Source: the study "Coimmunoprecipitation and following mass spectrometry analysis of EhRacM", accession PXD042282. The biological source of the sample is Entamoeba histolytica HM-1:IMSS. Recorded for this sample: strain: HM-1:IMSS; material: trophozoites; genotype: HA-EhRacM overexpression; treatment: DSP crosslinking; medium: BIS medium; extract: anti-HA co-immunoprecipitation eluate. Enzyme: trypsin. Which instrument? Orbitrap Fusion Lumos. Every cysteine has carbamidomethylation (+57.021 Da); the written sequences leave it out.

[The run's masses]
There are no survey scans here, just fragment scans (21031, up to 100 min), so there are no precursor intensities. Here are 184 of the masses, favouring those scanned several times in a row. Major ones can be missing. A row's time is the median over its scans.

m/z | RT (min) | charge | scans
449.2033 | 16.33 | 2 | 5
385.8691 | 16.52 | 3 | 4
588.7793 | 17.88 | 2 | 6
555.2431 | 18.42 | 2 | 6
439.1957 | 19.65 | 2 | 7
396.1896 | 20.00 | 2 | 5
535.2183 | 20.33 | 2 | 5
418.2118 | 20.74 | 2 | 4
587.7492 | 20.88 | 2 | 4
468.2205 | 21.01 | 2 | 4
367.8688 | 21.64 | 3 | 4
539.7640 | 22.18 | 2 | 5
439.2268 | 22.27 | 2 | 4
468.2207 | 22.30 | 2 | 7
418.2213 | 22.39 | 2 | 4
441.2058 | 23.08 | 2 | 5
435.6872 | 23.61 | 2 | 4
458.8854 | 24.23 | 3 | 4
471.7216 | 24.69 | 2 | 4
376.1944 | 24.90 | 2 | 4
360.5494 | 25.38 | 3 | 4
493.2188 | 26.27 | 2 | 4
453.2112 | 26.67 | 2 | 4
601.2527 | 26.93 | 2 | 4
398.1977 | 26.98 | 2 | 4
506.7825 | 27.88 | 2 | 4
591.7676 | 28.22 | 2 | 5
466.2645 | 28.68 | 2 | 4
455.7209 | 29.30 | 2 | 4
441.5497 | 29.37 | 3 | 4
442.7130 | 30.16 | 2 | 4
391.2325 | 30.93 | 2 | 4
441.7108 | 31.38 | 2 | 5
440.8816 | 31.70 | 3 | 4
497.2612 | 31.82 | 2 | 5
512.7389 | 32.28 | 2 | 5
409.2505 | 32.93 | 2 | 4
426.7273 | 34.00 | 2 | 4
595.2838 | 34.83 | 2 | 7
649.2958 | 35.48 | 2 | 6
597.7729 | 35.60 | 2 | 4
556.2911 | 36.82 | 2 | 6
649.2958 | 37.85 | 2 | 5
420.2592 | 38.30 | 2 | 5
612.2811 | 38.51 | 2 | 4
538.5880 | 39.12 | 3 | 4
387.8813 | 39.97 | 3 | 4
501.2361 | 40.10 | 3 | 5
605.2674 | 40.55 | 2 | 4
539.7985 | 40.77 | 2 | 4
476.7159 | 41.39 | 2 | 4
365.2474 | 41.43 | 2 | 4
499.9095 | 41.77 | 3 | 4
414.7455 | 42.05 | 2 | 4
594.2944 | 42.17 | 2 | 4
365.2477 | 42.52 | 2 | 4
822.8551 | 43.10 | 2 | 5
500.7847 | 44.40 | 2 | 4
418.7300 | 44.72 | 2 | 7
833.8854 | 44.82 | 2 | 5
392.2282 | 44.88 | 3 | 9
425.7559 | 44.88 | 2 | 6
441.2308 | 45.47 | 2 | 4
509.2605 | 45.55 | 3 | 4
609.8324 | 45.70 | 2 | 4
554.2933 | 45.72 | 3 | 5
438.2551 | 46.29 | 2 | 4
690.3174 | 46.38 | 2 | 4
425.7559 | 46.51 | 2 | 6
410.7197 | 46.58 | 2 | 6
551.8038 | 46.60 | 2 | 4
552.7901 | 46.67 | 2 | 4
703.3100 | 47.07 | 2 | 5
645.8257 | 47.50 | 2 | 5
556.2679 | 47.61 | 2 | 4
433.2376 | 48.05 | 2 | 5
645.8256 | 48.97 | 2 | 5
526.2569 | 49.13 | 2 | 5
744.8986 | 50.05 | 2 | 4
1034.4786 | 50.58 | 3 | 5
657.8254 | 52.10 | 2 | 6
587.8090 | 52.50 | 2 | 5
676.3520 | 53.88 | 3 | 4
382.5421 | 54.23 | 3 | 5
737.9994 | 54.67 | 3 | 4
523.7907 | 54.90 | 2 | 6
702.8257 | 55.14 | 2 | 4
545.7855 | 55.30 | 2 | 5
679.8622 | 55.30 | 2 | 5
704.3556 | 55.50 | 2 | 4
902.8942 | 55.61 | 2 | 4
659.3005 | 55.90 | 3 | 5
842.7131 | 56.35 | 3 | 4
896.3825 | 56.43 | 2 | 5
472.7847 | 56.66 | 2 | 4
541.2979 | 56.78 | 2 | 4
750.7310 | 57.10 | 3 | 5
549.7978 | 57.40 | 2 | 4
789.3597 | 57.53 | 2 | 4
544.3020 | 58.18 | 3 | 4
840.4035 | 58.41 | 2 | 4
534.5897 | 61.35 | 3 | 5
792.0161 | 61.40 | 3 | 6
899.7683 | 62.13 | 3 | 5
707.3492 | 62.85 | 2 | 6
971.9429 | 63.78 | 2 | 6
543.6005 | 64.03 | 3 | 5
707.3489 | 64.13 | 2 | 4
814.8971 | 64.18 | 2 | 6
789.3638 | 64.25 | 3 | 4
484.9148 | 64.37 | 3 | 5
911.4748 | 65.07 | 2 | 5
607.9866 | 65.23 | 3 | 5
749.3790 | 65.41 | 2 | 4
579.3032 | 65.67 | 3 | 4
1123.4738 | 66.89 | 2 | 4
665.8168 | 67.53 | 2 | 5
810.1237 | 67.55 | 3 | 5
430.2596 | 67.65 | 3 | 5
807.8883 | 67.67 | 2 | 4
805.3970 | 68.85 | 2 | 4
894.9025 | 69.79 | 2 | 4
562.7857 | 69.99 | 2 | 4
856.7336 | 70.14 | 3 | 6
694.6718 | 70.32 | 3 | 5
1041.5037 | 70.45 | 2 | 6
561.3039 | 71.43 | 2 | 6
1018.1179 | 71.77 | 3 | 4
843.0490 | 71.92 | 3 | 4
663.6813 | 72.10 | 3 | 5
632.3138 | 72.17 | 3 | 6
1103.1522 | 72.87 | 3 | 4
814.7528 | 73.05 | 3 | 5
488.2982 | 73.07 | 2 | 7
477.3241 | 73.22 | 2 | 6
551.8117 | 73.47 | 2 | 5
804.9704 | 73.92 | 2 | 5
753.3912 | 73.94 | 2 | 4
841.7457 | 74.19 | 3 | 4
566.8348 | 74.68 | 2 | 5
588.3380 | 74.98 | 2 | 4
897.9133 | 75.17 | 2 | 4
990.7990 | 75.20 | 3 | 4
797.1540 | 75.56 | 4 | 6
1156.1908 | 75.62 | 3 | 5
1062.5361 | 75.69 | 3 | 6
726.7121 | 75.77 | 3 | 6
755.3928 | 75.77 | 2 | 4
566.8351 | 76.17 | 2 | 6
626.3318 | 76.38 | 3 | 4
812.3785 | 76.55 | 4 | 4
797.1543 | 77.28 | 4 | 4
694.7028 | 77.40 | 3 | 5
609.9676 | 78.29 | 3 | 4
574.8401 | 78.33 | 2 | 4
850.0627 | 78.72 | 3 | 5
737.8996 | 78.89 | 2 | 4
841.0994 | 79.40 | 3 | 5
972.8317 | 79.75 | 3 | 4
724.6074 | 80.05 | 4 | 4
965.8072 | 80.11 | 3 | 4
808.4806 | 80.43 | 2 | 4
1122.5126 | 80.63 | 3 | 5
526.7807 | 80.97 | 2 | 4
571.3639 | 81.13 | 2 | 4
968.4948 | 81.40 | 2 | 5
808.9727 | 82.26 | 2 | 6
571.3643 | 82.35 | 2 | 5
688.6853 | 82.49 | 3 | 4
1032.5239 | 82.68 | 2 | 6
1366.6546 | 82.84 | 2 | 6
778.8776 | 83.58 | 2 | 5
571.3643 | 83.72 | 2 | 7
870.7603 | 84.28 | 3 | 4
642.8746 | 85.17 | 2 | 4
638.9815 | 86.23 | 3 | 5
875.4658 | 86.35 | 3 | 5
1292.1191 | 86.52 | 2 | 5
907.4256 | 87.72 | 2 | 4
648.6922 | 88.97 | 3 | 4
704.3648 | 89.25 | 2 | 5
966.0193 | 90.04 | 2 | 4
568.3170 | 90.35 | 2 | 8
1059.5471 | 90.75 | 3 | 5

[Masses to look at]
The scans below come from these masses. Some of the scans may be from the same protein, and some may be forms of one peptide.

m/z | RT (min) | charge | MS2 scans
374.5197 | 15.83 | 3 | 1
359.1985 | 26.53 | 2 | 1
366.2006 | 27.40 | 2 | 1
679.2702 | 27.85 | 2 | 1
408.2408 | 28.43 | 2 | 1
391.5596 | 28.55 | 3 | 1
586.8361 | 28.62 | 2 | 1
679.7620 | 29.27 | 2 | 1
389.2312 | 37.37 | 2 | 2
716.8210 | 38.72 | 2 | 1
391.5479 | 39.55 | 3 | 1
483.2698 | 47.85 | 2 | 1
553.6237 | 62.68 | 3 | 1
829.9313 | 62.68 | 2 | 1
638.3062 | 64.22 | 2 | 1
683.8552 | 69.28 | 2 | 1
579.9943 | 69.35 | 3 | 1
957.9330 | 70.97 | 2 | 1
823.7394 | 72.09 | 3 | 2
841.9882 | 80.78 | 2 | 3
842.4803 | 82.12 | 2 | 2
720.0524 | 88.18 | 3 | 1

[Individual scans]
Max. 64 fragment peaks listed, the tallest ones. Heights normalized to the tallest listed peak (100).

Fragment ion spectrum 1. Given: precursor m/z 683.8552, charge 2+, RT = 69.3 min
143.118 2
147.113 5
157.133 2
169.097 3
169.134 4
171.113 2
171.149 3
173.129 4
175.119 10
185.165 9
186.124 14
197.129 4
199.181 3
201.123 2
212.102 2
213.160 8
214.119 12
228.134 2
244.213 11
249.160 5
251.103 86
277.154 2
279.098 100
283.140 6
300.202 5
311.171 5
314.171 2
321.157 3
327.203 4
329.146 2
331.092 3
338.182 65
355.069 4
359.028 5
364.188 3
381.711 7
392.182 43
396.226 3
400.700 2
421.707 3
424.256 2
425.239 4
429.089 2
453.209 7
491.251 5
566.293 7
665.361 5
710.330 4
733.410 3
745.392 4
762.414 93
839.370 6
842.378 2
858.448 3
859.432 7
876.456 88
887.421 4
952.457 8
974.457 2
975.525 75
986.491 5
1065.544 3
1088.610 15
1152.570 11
Best hit: DYIVNPVLDYR [0.99]
Peak assignments: internal PV-CO = 169.134; y1+ = 175.119; internal IV-CO = 185.165; internal VN-CO = 186.124; internal PV = 197.129; internal NP = 212.102; internal IV = 213.160; internal VN = 214.119; internal YI-CO = 249.160; a2+ = 251.103; internal YI = 277.154; b2+ = 279.098; internal VNP = 311.171; y2-NH3+ = 321.157; internal IVN = 327.203; y2+ = 338.182; a3+ = 364.188; y6++ = 381.711; b3+ = 392.182; internal IVNP = 424.256; internal PVLD = 425.239; y3+ = 453.209; b4+ = 491.251; y4+ = 566.293; y5+ = 665.361; y6-NH3+ = 745.392; y6+ = 762.414; y7-H2O+ = 858.448; y7-NH3+ = 859.432; y7+ = 876.456; y8+ = 975.525; y9+ = 1088.610

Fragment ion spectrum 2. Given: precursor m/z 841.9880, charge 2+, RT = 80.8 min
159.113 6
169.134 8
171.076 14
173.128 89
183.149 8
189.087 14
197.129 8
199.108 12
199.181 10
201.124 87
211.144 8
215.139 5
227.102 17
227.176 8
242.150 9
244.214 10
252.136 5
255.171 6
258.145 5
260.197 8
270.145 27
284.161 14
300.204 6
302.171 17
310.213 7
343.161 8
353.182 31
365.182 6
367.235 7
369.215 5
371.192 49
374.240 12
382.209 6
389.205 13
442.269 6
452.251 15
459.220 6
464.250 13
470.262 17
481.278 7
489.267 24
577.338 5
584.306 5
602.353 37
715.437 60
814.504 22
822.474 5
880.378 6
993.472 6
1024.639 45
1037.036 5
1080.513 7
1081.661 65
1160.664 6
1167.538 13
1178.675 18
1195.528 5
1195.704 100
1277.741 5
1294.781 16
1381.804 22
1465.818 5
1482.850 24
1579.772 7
Best hit: TVTSVNGPLVILDNIK [0.99]
Peak assignments: internal TS-H2O = 171.076; a2+ = 173.128; internal PL-CO = 183.149; internal TS = 189.087; internal IL-CO = 199.181; b2+ = 201.124; internal PL = 211.144; internal IL = 227.176; y2+ = 260.197; b3-H2O+ = 284.161; b3+ = 302.171; internal PLV = 310.213; internal LDN = 343.161; internal GPLV = 367.235; b4-H2O+ = 371.192; y3+ = 374.240; internal NGPL = 382.209; b4+ = 389.205; b5-H2O+ = 470.262; y4+ = 489.267; b6-H2O+ = 584.306; y5+ = 602.353; y6+ = 715.437; y7+ = 814.504; y9+ = 1024.639; y10+ = 1081.661; y11-NH3+ = 1178.675; y11+ = 1195.704; y12-NH3+ = 1277.741; y12+ = 1294.781; y13+ = 1381.804; y14-NH3+ = 1465.818; y14+ = 1482.850

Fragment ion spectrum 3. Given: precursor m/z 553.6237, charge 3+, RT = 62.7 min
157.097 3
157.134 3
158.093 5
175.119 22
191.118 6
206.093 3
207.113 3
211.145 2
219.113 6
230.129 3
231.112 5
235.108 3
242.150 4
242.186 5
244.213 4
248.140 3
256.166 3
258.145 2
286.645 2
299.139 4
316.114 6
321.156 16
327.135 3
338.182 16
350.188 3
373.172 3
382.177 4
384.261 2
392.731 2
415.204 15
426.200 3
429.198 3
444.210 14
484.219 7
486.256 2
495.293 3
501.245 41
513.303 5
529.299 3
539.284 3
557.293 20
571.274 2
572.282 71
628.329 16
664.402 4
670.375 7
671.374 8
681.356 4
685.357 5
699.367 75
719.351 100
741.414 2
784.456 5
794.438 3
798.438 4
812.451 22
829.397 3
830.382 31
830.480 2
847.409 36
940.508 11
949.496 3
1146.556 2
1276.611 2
Best hit: AALKEDALQFAYYR [0.99]
Peak assignments: y1-NH3+ = 158.093; y1+ = 175.119; internal FA-CO = 191.118; internal AY-CO = 207.113; internal FA = 219.113; internal AY = 235.108; internal LQ = 242.150; internal LK = 242.186; b3+ = 256.166; internal KE = 258.145; y4++ = 286.645; internal YY-CO = 299.139; internal EDA = 316.114; y2-NH3+ = 321.156; internal YY = 327.135; y2+ = 338.182; b7++ = 350.188; internal KED = 373.172; internal FAY = 382.177; b4+ = 384.261; internal EDAL = 429.198; internal KEDA = 444.210; y3-NH3+ = 484.219; internal LKED = 486.256; b5-H2O+ = 495.293; y3+ = 501.245; b5+ = 513.303; y4+ = 572.282; b6+ = 628.329; a7+ = 671.374; b7-H2O+ = 681.356; b7+ = 699.367; y5+ = 719.351; a8+ = 784.456; b8-H2O+ = 794.438; b8+ = 812.451; y6-NH3+ = 830.382; y6+ = 847.409; b9+ = 940.508; y9+ = 1146.556

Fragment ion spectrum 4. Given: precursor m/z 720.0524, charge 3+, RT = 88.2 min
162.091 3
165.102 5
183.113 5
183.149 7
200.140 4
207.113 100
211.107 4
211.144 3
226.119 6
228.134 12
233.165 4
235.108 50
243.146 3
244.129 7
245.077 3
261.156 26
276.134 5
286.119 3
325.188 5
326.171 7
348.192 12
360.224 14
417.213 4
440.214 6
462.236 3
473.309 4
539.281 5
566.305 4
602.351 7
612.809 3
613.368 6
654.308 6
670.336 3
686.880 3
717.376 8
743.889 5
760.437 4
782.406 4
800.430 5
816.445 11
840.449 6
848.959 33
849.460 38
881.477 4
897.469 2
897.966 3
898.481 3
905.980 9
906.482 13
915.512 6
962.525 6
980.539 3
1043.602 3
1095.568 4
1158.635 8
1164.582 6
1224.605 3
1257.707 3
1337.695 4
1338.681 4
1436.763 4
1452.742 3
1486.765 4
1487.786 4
Best hit: SFLNPLDNVDKVVDEIVNK [0.99]
Peak assignments: internal PL-CO = 183.149; internal LN-CO = 200.140; a2+ = 207.113; internal PL = 211.144; internal LN = 228.134; b2+ = 235.108; y2-H2O+ = 243.146; y2-NH3+ = 244.129; internal DE = 245.077; y2+ = 261.156; internal LNP = 325.188; internal PLD = 326.171; b3+ = 348.192; y3+ = 360.224; internal NPLD = 440.214; b4+ = 462.236; y4+ = 473.309; internal PLDNV = 539.281; y5+ = 602.351; internal PLDNVD = 654.308; y6+ = 717.376; y13++ = 743.889; y14++ = 800.430; y7+ = 816.445; y15-NH3++ = 840.449; y15++ = 848.959; y15++ iso1 = 849.460; y16-NH3++ = 897.469; y16-NH3++ iso1 = 897.966; y8-NH3+ = 898.481; y16++ = 905.980; y16++ iso1 = 906.482; y8+ = 915.512; y17++ = 962.525; y9+ = 1043.602; y10+ = 1158.635; y11+ = 1257.707; y13+ = 1486.765

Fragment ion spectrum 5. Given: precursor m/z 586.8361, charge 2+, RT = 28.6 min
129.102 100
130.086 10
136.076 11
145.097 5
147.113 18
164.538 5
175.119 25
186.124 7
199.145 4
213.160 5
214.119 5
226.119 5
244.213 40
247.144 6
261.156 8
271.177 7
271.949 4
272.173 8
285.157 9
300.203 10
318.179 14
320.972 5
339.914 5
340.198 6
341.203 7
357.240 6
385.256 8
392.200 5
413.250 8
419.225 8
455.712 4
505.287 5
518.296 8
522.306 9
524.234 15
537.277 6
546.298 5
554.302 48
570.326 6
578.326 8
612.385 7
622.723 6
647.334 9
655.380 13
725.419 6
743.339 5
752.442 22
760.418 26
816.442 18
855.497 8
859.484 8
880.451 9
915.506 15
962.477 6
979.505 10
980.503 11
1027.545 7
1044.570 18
Best hit: KGQVLEVTGNK [0.99]
Peak assignments: y1-H2O+ = 129.102; y1-NH3+ = 130.086; y1+ = 147.113; b2+ = 186.124; y2+ = 261.156; internal GQV = 285.157; y3+ = 318.179; a4+ = 385.256; b4+ = 413.250; y4+ = 419.225; y5+ = 518.296; precursor-NH3++ = 578.326; y6+ = 647.334; b6+ = 655.380; y7+ = 760.418; b8+ = 855.497; y8+ = 859.484; y10-NH3+ = 1027.545; y10+ = 1044.570

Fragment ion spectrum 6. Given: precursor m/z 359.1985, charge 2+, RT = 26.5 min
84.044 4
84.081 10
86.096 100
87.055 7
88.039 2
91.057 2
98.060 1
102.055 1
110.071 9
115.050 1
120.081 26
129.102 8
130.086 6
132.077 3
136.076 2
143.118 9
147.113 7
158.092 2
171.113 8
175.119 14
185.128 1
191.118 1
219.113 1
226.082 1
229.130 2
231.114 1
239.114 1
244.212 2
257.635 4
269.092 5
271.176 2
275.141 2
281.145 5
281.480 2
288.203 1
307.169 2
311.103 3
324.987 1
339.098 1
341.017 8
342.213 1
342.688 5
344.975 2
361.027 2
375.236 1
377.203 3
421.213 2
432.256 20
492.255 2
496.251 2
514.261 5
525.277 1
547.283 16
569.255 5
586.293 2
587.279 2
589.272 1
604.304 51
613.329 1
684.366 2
Best hit: LGDGSIR [0.99]
Peak assignments: imm(L/I) = 86.096; imm(D) = 88.039; a2+ = 143.118; y1-NH3+ = 158.092; b2+ = 171.113; y1+ = 175.119; y2-NH3+ = 271.176; y2+ = 288.203; y3+ = 375.236; y4+ = 432.256; y5+ = 547.283; y6-H2O+ = 586.293; y6-NH3+ = 587.279; y6+ = 604.304
Probable co-eluting peptide: NQFAVHTEK (3+), giving y1+ = 147.113; y3+ = 377.203; y4+ = 514.261; y5+ = 613.329; y6+ = 684.366

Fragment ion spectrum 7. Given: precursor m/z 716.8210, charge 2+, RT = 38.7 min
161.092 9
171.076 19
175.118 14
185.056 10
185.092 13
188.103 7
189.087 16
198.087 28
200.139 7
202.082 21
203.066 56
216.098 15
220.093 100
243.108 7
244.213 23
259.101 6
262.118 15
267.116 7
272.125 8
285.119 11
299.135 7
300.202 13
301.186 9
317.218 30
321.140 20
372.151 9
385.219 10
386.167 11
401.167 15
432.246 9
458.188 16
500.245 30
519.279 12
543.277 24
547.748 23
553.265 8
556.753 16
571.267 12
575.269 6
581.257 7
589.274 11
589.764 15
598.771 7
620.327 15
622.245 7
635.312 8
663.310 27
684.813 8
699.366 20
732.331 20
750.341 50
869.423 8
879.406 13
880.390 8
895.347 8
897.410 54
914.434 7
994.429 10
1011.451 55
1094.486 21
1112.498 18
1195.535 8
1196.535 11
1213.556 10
Best hit: KAGGADYSFNTTSN [0.99]
Peak assignments: internal TS-CO = 161.092; internal TS-H2O = 171.076; internal NT-CO = 188.103; internal TS = 189.087; internal NT-H2O = 198.087; b2+ = 200.139; y2-H2O+ = 202.082; y2-NH3+ = 203.066; internal NT = 216.098; y2+ = 220.093; internal FN = 262.118; y3+ = 321.140; b5+ = 385.219; b6+ = 500.245; b11-H2O++ = 547.748; b11++ = 556.753; a7+ = 635.312; b7+ = 663.310; b8-H2O+ = 732.331; b8+ = 750.341; b9-H2O+ = 879.406; b9-NH3+ = 880.390; b9+ = 897.410; b10-NH3+ = 994.429; b10+ = 1011.451; b11-H2O+ = 1094.486; b11+ = 1112.498; b12-H2O+ = 1195.535; b12-H2O+ iso1 = 1196.535; b12+ = 1213.556

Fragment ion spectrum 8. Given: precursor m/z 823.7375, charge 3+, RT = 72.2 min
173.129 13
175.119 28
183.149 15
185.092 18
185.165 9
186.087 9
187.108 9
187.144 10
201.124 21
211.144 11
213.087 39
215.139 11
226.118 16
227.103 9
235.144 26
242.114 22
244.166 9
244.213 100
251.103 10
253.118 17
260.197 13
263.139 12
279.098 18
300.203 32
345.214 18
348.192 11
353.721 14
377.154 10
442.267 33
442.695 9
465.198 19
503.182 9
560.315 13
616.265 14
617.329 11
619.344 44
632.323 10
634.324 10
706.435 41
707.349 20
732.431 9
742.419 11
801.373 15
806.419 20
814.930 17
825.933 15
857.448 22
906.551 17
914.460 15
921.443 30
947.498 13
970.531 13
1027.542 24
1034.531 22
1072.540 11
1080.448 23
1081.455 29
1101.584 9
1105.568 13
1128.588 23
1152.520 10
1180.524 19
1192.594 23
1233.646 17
Best hit: VYPEEM[Oxidation]IQTGISAIDVM[Oxidation]NSIAR [0.90]
Peak assignments: y1+ = 175.119; a2+ = 235.144; b2+ = 263.139; y5+ = 560.315; y6+ = 707.349; y7-CH4SO+ = 742.419; y7+ = 806.419; y8-CH4SO+ = 857.448; y8+ = 921.443; y9-CH4SO+ = 970.531; y9+ = 1034.531; y10+ = 1105.568; y11+ = 1192.594

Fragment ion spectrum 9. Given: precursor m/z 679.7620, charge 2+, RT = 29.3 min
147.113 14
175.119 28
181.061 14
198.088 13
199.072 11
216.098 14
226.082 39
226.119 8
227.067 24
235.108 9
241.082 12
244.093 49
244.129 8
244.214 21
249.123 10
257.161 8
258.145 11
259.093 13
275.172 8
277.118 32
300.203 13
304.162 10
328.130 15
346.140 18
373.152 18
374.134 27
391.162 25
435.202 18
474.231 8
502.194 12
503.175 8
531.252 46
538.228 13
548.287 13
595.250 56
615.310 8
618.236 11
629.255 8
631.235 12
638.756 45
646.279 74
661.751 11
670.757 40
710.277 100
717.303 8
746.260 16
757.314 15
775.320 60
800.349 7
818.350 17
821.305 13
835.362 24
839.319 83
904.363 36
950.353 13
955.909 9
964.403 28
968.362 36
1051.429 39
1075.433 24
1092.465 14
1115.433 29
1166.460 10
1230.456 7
Best hit: QDFEEN[Deamidated]GSM[Oxidation]ER [0.99]
Peak assignments: y1+ = 175.119; a2+ = 216.098; b2-H2O+ = 226.082; b2-NH3+ = 227.067; internal EE-H2O = 241.082; b2+ = 244.093; internal FE-CO = 249.123; internal EE = 259.093; internal FE = 277.118; y2+ = 304.162; b3-H2O+ = 373.152; b3-NH3+ = 374.134; b3+ = 391.162; y4-CH4SO+ = 474.231; b4-H2O+ = 502.194; b4-NH3+ = 503.175; y5-CH4SO+ = 531.252; y4+ = 538.228; y5+ = 595.250; b5-H2O+ = 631.235; y6-CH4SO+ = 646.279; precursor-H2O++ = 670.757; y6+ = 710.277; b6-H2O+ = 746.260; y7-CH4SO+ = 775.320; y7+ = 839.319; y8-CH4SO+ = 904.363; y8-H2O+ = 950.353; y8+ = 968.362; y9-CH4SO+ = 1051.429; y9+ = 1115.433; y10-CH4SO+ = 1166.460; y10+ = 1230.456

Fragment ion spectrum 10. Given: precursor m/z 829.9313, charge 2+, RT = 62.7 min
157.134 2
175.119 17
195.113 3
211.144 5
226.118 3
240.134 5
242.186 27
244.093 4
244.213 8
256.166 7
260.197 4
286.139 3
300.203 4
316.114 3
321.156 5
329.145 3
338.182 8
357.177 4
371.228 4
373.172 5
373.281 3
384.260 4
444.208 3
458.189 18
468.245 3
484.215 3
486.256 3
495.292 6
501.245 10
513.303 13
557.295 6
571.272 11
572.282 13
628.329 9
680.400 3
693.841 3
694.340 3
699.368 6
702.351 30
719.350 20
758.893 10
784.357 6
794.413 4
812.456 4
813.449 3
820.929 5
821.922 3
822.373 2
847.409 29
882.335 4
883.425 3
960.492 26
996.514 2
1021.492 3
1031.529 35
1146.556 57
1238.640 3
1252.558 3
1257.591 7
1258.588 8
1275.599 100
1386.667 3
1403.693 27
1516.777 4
The same neutral mass as scan 3, at another charge and at about the same time. Shared peaks include scan 3's b8+, y1+, y2+, y3+, y4+, y5+, y6+ and y9+.
Best hit: AALKEDALQFAYYR [0.99]
Peak assignments: y1+ = 175.119; internal LK = 242.186; b3+ = 256.166; internal EDA = 316.114; y2-NH3+ = 321.156; y2+ = 338.182; internal LKE = 371.228; internal KED = 373.172; b4+ = 384.260; internal KEDA = 444.208; y3-NH3+ = 484.215; internal LKED = 486.256; b5-H2O+ = 495.292; y3+ = 501.245; b5+ = 513.303; y4+ = 572.282; b6+ = 628.329; y11-NH3++ = 693.841; y11-NH3++ iso1 = 694.340; b7+ = 699.368; y11++ = 702.351; y5+ = 719.350; y12++ = 758.893; y13++ = 794.413; b8+ = 812.456; precursor-H2O++ = 820.929; y6+ = 847.409; y7+ = 960.492; y8+ = 1031.529; y9+ = 1146.556; y10-H2O+ = 1257.591; y10-H2O+ iso1 = 1258.588; y10+ = 1275.599; y11-NH3+ = 1386.667; y11+ = 1403.693; y12+ = 1516.777

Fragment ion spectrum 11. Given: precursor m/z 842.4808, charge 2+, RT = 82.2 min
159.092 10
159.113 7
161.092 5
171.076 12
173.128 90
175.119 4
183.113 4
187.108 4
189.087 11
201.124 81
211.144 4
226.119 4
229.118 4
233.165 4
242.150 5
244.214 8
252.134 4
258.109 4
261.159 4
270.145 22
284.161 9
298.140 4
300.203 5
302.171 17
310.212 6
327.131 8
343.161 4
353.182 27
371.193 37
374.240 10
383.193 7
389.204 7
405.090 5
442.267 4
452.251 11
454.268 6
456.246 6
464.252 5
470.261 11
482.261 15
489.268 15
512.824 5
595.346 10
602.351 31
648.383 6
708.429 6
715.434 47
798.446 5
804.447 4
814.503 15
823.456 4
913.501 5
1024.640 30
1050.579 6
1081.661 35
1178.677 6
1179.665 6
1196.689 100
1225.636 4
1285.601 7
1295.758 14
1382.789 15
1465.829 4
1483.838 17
Compared with scan 2, the neutral mass is about 0.99 Da heavier. The peaks in common include scan 2's b4+, y3+, y4+, y5+, y6+, y7+, y9+ and y10+. Moved by the same mass: scan 2's y11+ to 1196.689, y12+ to 1295.758, y13+ to 1382.789, y14+ to 1483.838.
Best hit: TVTSVN[Deamidated]GPLVILDNIK [0.99]
Peak assignments: internal SV-CO = 159.113; internal TS-CO = 161.092; internal TS-H2O = 171.076; a2+ = 173.128; b2-H2O+ = 183.113; internal SV = 187.108; internal TS = 189.087; b2+ = 201.124; internal PL = 211.144; internal LD = 229.118; b3-H2O+ = 284.161; b3+ = 302.171; internal PLV = 310.212; internal LDN = 343.161; b4-H2O+ = 371.193; y3+ = 374.240; internal N[Deamidated]GPL = 383.193; b4+ = 389.204; internal ILDN = 456.246; b5-H2O+ = 470.261; y4+ = 489.268; y9++ = 512.824; y5+ = 602.351; y12++ = 648.383; y6+ = 715.434; y7+ = 814.503; y9+ = 1024.640; y10+ = 1081.661; b12-NH3+ = 1178.677; y11-NH3+ = 1179.665; y11+ = 1196.689; y12+ = 1295.758; y13+ = 1382.789; y14-H2O+ = 1465.829; y14+ = 1483.838

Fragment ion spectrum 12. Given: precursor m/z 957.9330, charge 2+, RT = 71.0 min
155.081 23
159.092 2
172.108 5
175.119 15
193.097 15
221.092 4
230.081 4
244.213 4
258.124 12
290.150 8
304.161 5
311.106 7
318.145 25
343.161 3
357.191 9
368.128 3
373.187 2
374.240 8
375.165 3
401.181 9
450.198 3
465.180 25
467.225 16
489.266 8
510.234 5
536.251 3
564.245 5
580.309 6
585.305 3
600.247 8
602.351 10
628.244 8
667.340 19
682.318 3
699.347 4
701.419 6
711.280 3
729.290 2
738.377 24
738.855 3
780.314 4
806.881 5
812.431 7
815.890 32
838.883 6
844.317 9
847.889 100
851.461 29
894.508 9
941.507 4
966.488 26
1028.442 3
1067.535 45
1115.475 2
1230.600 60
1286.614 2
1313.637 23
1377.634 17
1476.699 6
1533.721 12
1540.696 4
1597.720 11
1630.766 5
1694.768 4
Best hit: GYPGYM[Oxidation]YTDLASIYER [0.99]
Peak assignments: internal PG = 155.081; y1+ = 175.119; a2+ = 193.097; b2+ = 221.092; a3+ = 290.150; y2+ = 304.161; internal YM[Oxidation] = 311.106; b3+ = 318.145; internal GYM[Oxidation] = 368.128; b4+ = 375.165; y3-NH3+ = 450.198; internal PGYM[Oxidation] = 465.180; y3+ = 467.225; y4+ = 580.309; internal PGYM[Oxidation]Y = 628.244; y5+ = 667.340; internal PGYM[Oxidation]YT = 729.290; y6+ = 738.377; y14-CH4SO++ = 815.890; y14-H2O++ = 838.883; y14++ = 847.889; y7+ = 851.461; y8+ = 966.488; y9+ = 1067.535; y10+ = 1230.600; y11-CH4SO+ = 1313.637; y11+ = 1377.634; y12-CH4SO+ = 1476.699; y13-CH4SO+ = 1533.721; y12+ = 1540.696; y13+ = 1597.720; y14-CH4SO+ = 1630.766; y14+ = 1694.768

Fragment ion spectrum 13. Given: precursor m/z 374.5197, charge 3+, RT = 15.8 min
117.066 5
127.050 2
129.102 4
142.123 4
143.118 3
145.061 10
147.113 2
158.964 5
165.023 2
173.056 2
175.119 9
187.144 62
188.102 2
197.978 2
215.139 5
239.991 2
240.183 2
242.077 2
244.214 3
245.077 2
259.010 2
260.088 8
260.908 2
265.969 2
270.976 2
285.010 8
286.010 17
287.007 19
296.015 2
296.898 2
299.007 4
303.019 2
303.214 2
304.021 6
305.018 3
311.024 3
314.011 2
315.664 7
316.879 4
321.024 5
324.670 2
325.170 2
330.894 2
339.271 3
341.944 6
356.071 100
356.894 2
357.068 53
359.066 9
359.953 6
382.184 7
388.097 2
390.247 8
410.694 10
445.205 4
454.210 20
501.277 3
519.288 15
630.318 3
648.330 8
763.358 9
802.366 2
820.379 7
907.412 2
Best hit: TISGDEESKR [0.99]
Peak assignments: y1+ = 175.119; a2+ = 187.144; b2+ = 215.139; internal SGD-H2O = 242.077; internal SGD = 260.088; y2+ = 303.214; y5-H2O++ = 315.664; y5++ = 324.670; y6++ = 382.184; y3+ = 390.247; y7++ = 410.694; y8-H2O++ = 445.205; y8++ = 454.210; y4-H2O+ = 501.277; y4+ = 519.288; y5-H2O+ = 630.318; y5+ = 648.330; y6+ = 763.358; y7-H2O+ = 802.366; y7+ = 820.379; y8+ = 907.412

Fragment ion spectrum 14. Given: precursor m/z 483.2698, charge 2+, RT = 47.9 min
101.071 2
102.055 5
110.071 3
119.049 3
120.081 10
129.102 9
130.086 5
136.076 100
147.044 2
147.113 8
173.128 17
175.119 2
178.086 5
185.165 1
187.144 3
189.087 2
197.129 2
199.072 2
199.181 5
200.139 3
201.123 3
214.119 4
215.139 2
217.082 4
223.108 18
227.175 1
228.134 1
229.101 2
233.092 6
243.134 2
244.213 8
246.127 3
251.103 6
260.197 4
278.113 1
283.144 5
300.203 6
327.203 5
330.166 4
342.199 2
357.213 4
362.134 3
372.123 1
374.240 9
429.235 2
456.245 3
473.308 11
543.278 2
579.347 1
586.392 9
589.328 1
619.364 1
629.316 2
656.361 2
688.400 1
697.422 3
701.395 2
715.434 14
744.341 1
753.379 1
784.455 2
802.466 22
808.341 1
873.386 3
Best hit: YSEIVNIK [0.99]
Peak assignments: imm(E) = 102.055; y1-H2O+ = 129.102; y1-NH3+ = 130.086; imm(Y) = 136.076; y1+ = 147.113; internal SE-CO = 189.087; internal SE-H2O = 199.072; internal NI-CO = 200.139; internal VN = 214.119; internal EI-CO = 215.139; internal SE = 217.082; a2+ = 223.108; internal NI = 228.134; b2-H2O+ = 233.092; internal EI = 243.134; b2+ = 251.103; y2+ = 260.197; internal IVN = 327.203; internal SEI = 330.166; y3-NH3+ = 357.213; b3-H2O+ = 362.134; y3+ = 374.240; internal SEIV = 429.235; internal EIVN = 456.245; y4+ = 473.308; y5+ = 586.392; y6-H2O+ = 697.422; y6+ = 715.434; y7-H2O+ = 784.455; y7+ = 802.466

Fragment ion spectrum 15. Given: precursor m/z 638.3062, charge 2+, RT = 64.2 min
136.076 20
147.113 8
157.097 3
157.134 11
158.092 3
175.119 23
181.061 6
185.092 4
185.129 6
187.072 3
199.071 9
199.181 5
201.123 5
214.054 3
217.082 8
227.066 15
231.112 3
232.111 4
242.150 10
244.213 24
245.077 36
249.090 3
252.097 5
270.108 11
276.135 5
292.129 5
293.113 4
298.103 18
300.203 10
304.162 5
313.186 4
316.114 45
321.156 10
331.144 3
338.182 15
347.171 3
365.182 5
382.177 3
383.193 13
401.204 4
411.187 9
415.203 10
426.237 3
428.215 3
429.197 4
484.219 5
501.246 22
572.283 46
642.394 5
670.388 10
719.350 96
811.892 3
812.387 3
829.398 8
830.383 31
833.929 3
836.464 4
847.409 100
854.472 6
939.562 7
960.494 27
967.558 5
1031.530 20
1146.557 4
Compared with scan 10, this peptide measures about 383.25 Da lighter. The peaks in common include scan 10's y2+, y3+, y4+, y5+, y6+, y7+, y8+ and y9+. Shifted by that mass: that scan's b6+ to 245.077 (b2+ here), b7+ to 316.114 (b3+ here), b8+ to 429.197 (b4+ here).
Best hit: EDALQFAYYR [0.99]
Peak assignments: imm(Y) = 136.076; internal AL-CO = 157.134; y1-NH3+ = 158.092; y1+ = 175.119; internal AL = 185.129; internal DA = 187.072; a2+ = 217.082; b2-H2O+ = 227.066; internal LQ = 242.150; b2+ = 245.077; internal QF = 276.135; b3-H2O+ = 298.103; internal ALQ = 313.186; b3+ = 316.114; y2-NH3+ = 321.156; y2+ = 338.182; internal QFA = 347.171; internal FAY = 382.177; a4+ = 401.204; b4-H2O+ = 411.187; internal DALQ = 428.215; b4+ = 429.197; y3-NH3+ = 484.219; y3+ = 501.246; y4+ = 572.283; y5+ = 719.350; y6-NH3+ = 830.383; y6+ = 847.409; y7+ = 960.494; y8+ = 1031.530; y9+ = 1146.557

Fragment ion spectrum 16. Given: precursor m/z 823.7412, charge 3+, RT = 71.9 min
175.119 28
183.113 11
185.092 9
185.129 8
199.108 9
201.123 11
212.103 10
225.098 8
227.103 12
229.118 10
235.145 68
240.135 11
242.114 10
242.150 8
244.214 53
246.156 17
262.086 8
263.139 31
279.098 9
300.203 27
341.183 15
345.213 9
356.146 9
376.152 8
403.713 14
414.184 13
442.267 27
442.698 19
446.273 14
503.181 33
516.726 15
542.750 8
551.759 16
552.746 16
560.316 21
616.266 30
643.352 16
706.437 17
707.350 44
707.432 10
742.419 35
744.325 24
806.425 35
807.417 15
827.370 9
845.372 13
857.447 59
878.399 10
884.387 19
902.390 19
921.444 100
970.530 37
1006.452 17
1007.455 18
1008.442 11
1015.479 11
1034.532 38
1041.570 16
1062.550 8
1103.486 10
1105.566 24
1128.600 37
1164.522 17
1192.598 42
Same precursor as scan 8 and at about the same time. The peaks in common include that scan's y1+, y5+, y6+, y7+, y8+, y9+, y10+ and y11+.
Best hit: VYPEEM[Oxidation]IQTGISAIDVM[Oxidation]NSIAR [0.99]
Peak assignments: y1+ = 175.119; a2+ = 235.145; y2+ = 246.156; b2+ = 263.139; internal PEE = 356.146; y7++ = 403.713; y4+ = 446.273; internal PEEM[Oxidation] = 503.181; y5+ = 560.316; internal PEEM[Oxidation]I = 616.266; y6-CH4SO+ = 643.352; y6+ = 707.350; y7-CH4SO+ = 742.419; internal PEEM[Oxidation]IQ = 744.325; y7+ = 806.425; y8-CH4SO+ = 857.447; b7+ = 878.399; y8+ = 921.444; y9-CH4SO+ = 970.530; b8+ = 1006.452; b8+ iso1 = 1007.455; y9+ = 1034.532; y10-CH4SO+ = 1041.570; y10+ = 1105.566; y11-CH4SO+ = 1128.600; b10+ = 1164.522; y11+ = 1192.598

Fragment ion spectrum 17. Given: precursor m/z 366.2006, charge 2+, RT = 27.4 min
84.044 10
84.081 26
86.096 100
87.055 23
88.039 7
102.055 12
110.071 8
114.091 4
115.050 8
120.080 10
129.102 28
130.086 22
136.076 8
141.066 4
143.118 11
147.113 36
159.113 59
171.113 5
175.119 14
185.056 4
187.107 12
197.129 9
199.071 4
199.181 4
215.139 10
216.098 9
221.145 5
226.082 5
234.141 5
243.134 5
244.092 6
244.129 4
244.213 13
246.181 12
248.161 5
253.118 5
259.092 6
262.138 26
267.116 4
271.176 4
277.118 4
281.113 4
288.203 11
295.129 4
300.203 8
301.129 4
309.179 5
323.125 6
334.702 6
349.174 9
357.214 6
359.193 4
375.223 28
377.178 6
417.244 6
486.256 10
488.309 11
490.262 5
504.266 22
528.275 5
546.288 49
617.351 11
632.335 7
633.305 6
Best hit: GGLEEVK [0.85]; other [0.15]
Peak assignments: imm(E-H2O) = 84.044; imm(K-NH3) = 84.081; imm(L/I) = 86.096; a2+ = 87.055; imm(E) = 102.055; b2+ = 115.050; y1-H2O+ = 129.102; y1-NH3+ = 130.086; y1+ = 147.113; y2+ = 246.181; y5++ = 309.179; y3-H2O+ = 357.214; y3+ = 375.223; y4-H2O+ = 486.256; y4+ = 504.266; y5+ = 617.351

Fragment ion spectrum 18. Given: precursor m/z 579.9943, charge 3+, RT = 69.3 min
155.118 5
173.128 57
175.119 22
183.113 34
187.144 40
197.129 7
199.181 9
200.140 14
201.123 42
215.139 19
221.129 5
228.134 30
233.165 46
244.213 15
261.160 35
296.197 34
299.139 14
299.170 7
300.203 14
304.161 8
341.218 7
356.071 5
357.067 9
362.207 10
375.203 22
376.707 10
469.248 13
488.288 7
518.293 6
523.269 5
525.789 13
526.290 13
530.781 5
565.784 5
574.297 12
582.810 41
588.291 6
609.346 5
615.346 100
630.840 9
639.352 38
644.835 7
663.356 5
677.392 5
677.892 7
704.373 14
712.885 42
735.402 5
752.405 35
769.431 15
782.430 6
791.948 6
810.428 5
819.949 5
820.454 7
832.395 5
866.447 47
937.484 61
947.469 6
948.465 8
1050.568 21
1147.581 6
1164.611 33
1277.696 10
Best hit: VTLFLNLANHPTIER [0.99]
Peak assignments: a2+ = 173.128; y1+ = 175.119; b2-H2O+ = 183.113; internal TL-CO = 187.144; internal TL-H2O = 197.129; internal LN-CO = 200.140; b2+ = 201.123; internal TL = 215.139; internal LN = 228.134; internal LF-CO = 233.165; internal LF = 261.160; b3-H2O+ = 296.197; y5-H2O++ = 299.170; y2+ = 304.161; internal LNL = 341.218; internal TLF = 362.207; internal FLN = 375.203; y6++ = 376.707; y8++ = 469.248; internal LFLN = 488.288; y4+ = 518.293; y9++ = 525.789; y9++ iso1 = 526.290; y10-NH3++ = 574.297; y10++ = 582.810; y5+ = 615.346; y11-NH3++ = 630.840; y11++ = 639.352; y12-NH3++ = 704.373; y12++ = 712.885; y6+ = 752.405; y13++ = 769.431; b14++ = 782.430; y14++ = 819.949; y14++ iso1 = 820.454; y7+ = 866.447; y8+ = 937.484; y9+ = 1050.568; y10-NH3+ = 1147.581; y10+ = 1164.611; y11+ = 1277.696

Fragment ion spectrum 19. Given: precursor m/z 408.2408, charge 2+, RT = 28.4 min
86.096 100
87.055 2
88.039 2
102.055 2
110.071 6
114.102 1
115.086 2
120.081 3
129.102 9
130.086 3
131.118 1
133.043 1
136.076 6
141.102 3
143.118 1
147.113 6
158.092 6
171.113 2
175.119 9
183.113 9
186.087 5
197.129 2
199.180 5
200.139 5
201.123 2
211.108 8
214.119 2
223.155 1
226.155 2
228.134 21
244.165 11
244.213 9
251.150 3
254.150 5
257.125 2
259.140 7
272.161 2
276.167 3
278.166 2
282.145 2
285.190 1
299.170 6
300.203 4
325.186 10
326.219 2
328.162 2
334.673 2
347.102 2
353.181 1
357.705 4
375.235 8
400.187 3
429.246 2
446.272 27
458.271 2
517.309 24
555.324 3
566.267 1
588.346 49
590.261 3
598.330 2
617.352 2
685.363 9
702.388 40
Best hit: INAAAVTR [0.99]
Peak assignments: imm(L/I) = 86.096; imm(N) = 87.055; internal AV-CO = 143.118; y1-NH3+ = 158.092; internal AV = 171.113; y1+ = 175.119; internal VT-H2O = 183.113; internal NA = 186.087; a2+ = 200.139; internal VT = 201.123; b2-NH3+ = 211.108; internal AAA = 214.119; b2+ = 228.134; internal AVT-H2O = 254.150; internal NAA = 257.125; y2-NH3+ = 259.140; internal AVT = 272.161; y2+ = 276.167; b3-NH3+ = 282.145; b3+ = 299.170; internal NAAA = 328.162; b4-NH3+ = 353.181; y3+ = 375.235; y4-NH3+ = 429.246; y4+ = 446.272; y5+ = 517.309; y6+ = 588.346; y7-NH3+ = 685.363; y7+ = 702.388

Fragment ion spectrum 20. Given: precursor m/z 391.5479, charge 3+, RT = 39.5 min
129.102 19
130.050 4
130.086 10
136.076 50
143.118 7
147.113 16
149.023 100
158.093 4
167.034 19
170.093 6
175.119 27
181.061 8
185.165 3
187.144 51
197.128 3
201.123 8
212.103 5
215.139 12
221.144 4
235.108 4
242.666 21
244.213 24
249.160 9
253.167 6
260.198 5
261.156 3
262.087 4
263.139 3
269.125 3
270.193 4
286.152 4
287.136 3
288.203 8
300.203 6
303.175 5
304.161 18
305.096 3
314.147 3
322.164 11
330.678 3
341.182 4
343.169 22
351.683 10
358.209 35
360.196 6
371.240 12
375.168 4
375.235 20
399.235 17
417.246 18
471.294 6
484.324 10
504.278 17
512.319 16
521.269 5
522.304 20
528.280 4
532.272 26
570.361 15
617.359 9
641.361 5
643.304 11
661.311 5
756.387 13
Best hit: IREIEDIER [0.99]
Peak assignments: y1-NH3+ = 158.093; y1+ = 175.119; b2-NH3+ = 253.167; b2+ = 270.193; y2-H2O+ = 286.152; y2-NH3+ = 287.136; y2+ = 304.161; a3+ = 371.240; b3+ = 399.235; y3+ = 417.246; a4+ = 484.324; b4+ = 512.319; y8-H2O++ = 521.269; internal REIE = 528.280; y4+ = 532.272; b5+ = 641.361; y5-H2O+ = 643.304; y5+ = 661.311; b6+ = 756.387

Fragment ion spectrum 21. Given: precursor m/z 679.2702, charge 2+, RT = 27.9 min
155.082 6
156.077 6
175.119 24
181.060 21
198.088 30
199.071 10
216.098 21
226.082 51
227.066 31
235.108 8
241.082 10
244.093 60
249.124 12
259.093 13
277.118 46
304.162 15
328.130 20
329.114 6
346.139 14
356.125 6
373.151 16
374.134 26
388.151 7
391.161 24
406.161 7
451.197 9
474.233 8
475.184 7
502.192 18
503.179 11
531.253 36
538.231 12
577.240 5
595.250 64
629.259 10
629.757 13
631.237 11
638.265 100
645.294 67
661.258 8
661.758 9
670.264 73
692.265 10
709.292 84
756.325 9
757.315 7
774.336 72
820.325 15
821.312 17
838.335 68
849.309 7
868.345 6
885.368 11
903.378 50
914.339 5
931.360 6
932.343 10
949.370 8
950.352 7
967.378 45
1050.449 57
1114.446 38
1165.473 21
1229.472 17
Relative to scan 9, the neutral mass is about 0.98 Da lighter. Shared peaks include that scan's b2+, b3+, y1+, y2+, y4+ and y5+. Shifted by that mass: that scan's y6+ to 709.292, y7+ to 838.335, y8+ to 967.378, y9+ to 1114.446, y10+ to 1229.472.
Best hit: QDFEENGSM[Oxidation]ER [0.99]
Peak assignments: y1+ = 175.119; a2+ = 216.098; b2-H2O+ = 226.082; b2-NH3+ = 227.066; internal EE-H2O = 241.082; b2+ = 244.093; internal FE-CO = 249.124; internal EE = 259.093; internal FE = 277.118; y2+ = 304.162; b3-H2O+ = 373.151; b3-NH3+ = 374.134; internal FEE-H2O = 388.151; b3+ = 391.161; internal FEE = 406.161; y3+ = 451.197; y4-CH4SO+ = 474.233; y8-H2O++ = 475.184; b4-H2O+ = 502.192; b4-NH3+ = 503.179; y5-CH4SO+ = 531.253; y4+ = 538.231; y5-H2O+ = 577.240; y5+ = 595.250; b5-H2O+ = 631.237; y6-CH4SO+ = 645.294; precursor-H2O++ = 670.264; y6-NH3+ = 692.265; y6+ = 709.292; y7-CH4SO+ = 774.336; y7-NH3+ = 821.312; y7+ = 838.335; y8-CH4SO+ = 903.378; y8-H2O+ = 949.370; y8-NH3+ = 950.352; y8+ = 967.378; y9-CH4SO+ = 1050.449; y9+ = 1114.446; y10-CH4SO+ = 1165.473; y10+ = 1229.472

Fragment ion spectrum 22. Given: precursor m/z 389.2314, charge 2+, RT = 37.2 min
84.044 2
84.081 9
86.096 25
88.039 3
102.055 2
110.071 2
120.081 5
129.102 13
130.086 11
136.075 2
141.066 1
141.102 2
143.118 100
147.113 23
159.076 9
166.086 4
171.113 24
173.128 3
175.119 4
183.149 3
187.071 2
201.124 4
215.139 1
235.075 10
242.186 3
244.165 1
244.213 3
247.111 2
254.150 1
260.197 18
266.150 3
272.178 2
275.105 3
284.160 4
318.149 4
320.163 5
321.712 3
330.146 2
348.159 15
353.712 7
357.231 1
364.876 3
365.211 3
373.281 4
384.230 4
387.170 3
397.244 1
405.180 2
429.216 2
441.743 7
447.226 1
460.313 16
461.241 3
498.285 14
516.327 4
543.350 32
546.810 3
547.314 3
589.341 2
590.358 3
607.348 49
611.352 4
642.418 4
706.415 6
Best hit: AVM[Oxidation]SILK [0.99]
Peak assignments: imm(K-NH3) = 84.081; imm(L/I) = 86.096; y1-H2O+ = 129.102; y1-NH3+ = 130.086; a2+ = 143.118; y1+ = 147.113; b2+ = 171.113; internal SI-CO = 173.128; internal SI = 201.124; internal M[Oxidation]S = 235.075; y2-H2O+ = 242.186; internal VM[Oxidation] = 247.111; b3-CH4SO+ = 254.150; y2+ = 260.197; b3+ = 318.149; y6-CH4SO++ = 321.712; internal M[Oxidation]SI-H2O = 330.146; internal M[Oxidation]SI = 348.159; y6++ = 353.712; precursor-CH4SO++ = 357.231; y3+ = 373.281; b4-H2O+ = 387.170; b4+ = 405.180; internal VM[Oxidation]SI = 447.226; y4+ = 460.313; internal M[Oxidation]SIL = 461.241; y5-CH4SO+ = 543.350; y5-H2O+ = 589.341; y5+ = 607.348; y6-CH4SO+ = 642.418; y6+ = 706.415

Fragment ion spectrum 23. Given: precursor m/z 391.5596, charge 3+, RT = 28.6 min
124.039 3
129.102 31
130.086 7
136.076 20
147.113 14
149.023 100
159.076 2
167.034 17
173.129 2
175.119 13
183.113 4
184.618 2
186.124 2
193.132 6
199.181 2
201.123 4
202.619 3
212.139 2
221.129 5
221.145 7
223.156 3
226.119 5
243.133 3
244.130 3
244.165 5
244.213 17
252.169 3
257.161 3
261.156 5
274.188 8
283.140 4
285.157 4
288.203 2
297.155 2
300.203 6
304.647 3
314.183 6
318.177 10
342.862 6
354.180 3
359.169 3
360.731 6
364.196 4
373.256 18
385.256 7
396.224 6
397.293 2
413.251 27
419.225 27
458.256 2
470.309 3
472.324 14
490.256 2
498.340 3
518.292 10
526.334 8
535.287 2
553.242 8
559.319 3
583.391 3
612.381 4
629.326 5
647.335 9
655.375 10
The same neutral mass as scan 5, in a different charge state and at about the same time. Shared peaks include that scan's b4+, b6+, y1+, y2+, y3+, y4+, y5+ and y6+.
Best hit: KGQVLEVTGNK [0.99]
Peak assignments: y1-H2O+ = 129.102; y1-NH3+ = 130.086; y1+ = 147.113; b2+ = 186.124; y2-NH3+ = 244.130; y2+ = 261.156; internal GQV = 285.157; b3-NH3+ = 297.155; b3+ = 314.183; y3+ = 318.177; a4+ = 385.256; b4-NH3+ = 396.224; b4+ = 413.251; y4+ = 419.225; a5+ = 498.340; y5+ = 518.292; b5+ = 526.334; y6-H2O+ = 629.326; y6+ = 647.335; b6+ = 655.375

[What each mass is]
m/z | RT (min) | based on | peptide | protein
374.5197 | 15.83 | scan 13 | TISGDEESKR | EHI_168340
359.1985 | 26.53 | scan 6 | LGDGSIR | Vacuolar proton pump subunit B (A0A8U0WP39)
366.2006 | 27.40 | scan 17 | GGLEEVK | EHI_168340
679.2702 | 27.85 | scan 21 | QDFEENGSM[Oxidation]ER | Vacuolar proton pump subunit B (A0A8U0WP39)
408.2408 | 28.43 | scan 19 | INAAAVTR | Vacuolar proton pump subunit B (A0A8U0WP39)
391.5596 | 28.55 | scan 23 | KGQVLEVTGNK | Vacuolar proton pump subunit B (A0A8U0WP39)
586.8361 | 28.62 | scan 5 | KGQVLEVTGNK | Vacuolar proton pump subunit B (A0A8U0WP39)
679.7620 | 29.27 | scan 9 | QDFEEN[Deamidated]GSM[Oxidation]ER | Vacuolar proton pump subunit B (A0A8U0WP39)
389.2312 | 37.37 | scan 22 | AVM[Oxidation]SILK | EHI_168340
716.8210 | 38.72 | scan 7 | KAGGADYSFNTTSN | EHI_168340
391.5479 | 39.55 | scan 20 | IREIEDIER | Uncharacterized protein (C4M215)
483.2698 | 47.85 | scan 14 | YSEIVNIK | Vacuolar proton pump subunit B (A0A8U0WP39)
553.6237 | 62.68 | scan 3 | AALKEDALQFAYYR | EHI_168340
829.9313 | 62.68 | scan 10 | AALKEDALQFAYYR | EHI_168340
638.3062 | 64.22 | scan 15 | EDALQFAYYR | EHI_168340
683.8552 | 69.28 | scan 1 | DYIVNPVLDYR | Vacuolar proton pump subunit B (A0A8U0WP39)
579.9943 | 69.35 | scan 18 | VTLFLNLANHPTIER | Vacuolar proton pump subunit B (A0A8U0WP39)
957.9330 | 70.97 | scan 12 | GYPGYM[Oxidation]YTDLASIYER | Vacuolar proton pump subunit B (A0A8U0WP39)
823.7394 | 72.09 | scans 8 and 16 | VYPEEM[Oxidation]IQTGISAIDVM[Oxidation]NSIAR | Vacuolar proton pump subunit B (A0A8U0WP39)
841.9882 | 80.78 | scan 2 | TVTSVNGPLVILDNIK | Vacuolar proton pump subunit B (A0A8U0WP39)
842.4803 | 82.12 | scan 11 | TVTSVN[Deamidated]GPLVILDNIK | Vacuolar proton pump subunit B (A0A8U0WP39)
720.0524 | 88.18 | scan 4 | SFLNPLDNVDKVVDEIVNK | Uncharacterized protein (C4M215)

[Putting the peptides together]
- Scans 1, 2, 5, 6, 8, 9, 11, 12, 14, 16, 18, 19, 21 and 23: 10 peptides of Vacuolar proton pump subunit B (EHI_189850, A0A8U0WP39). These scans cover residues 6-40, 44-69, 140-161, 223-248 and 299-314 of its 496 residues.
- Scans 3, 7, 10, 13, 15, 17 and 22: 6 peptides of Coactosin (EHI_168340, C4M4P4). These scans cover residues 46-76, 96-102 and 135-148 of its 148 residues.
- Scans 4 and 20: 2 peptides of Uncharacterized protein (EHI_150120, C4M215). These scans cover residues 19-27 and 104-122 of its 125 residues.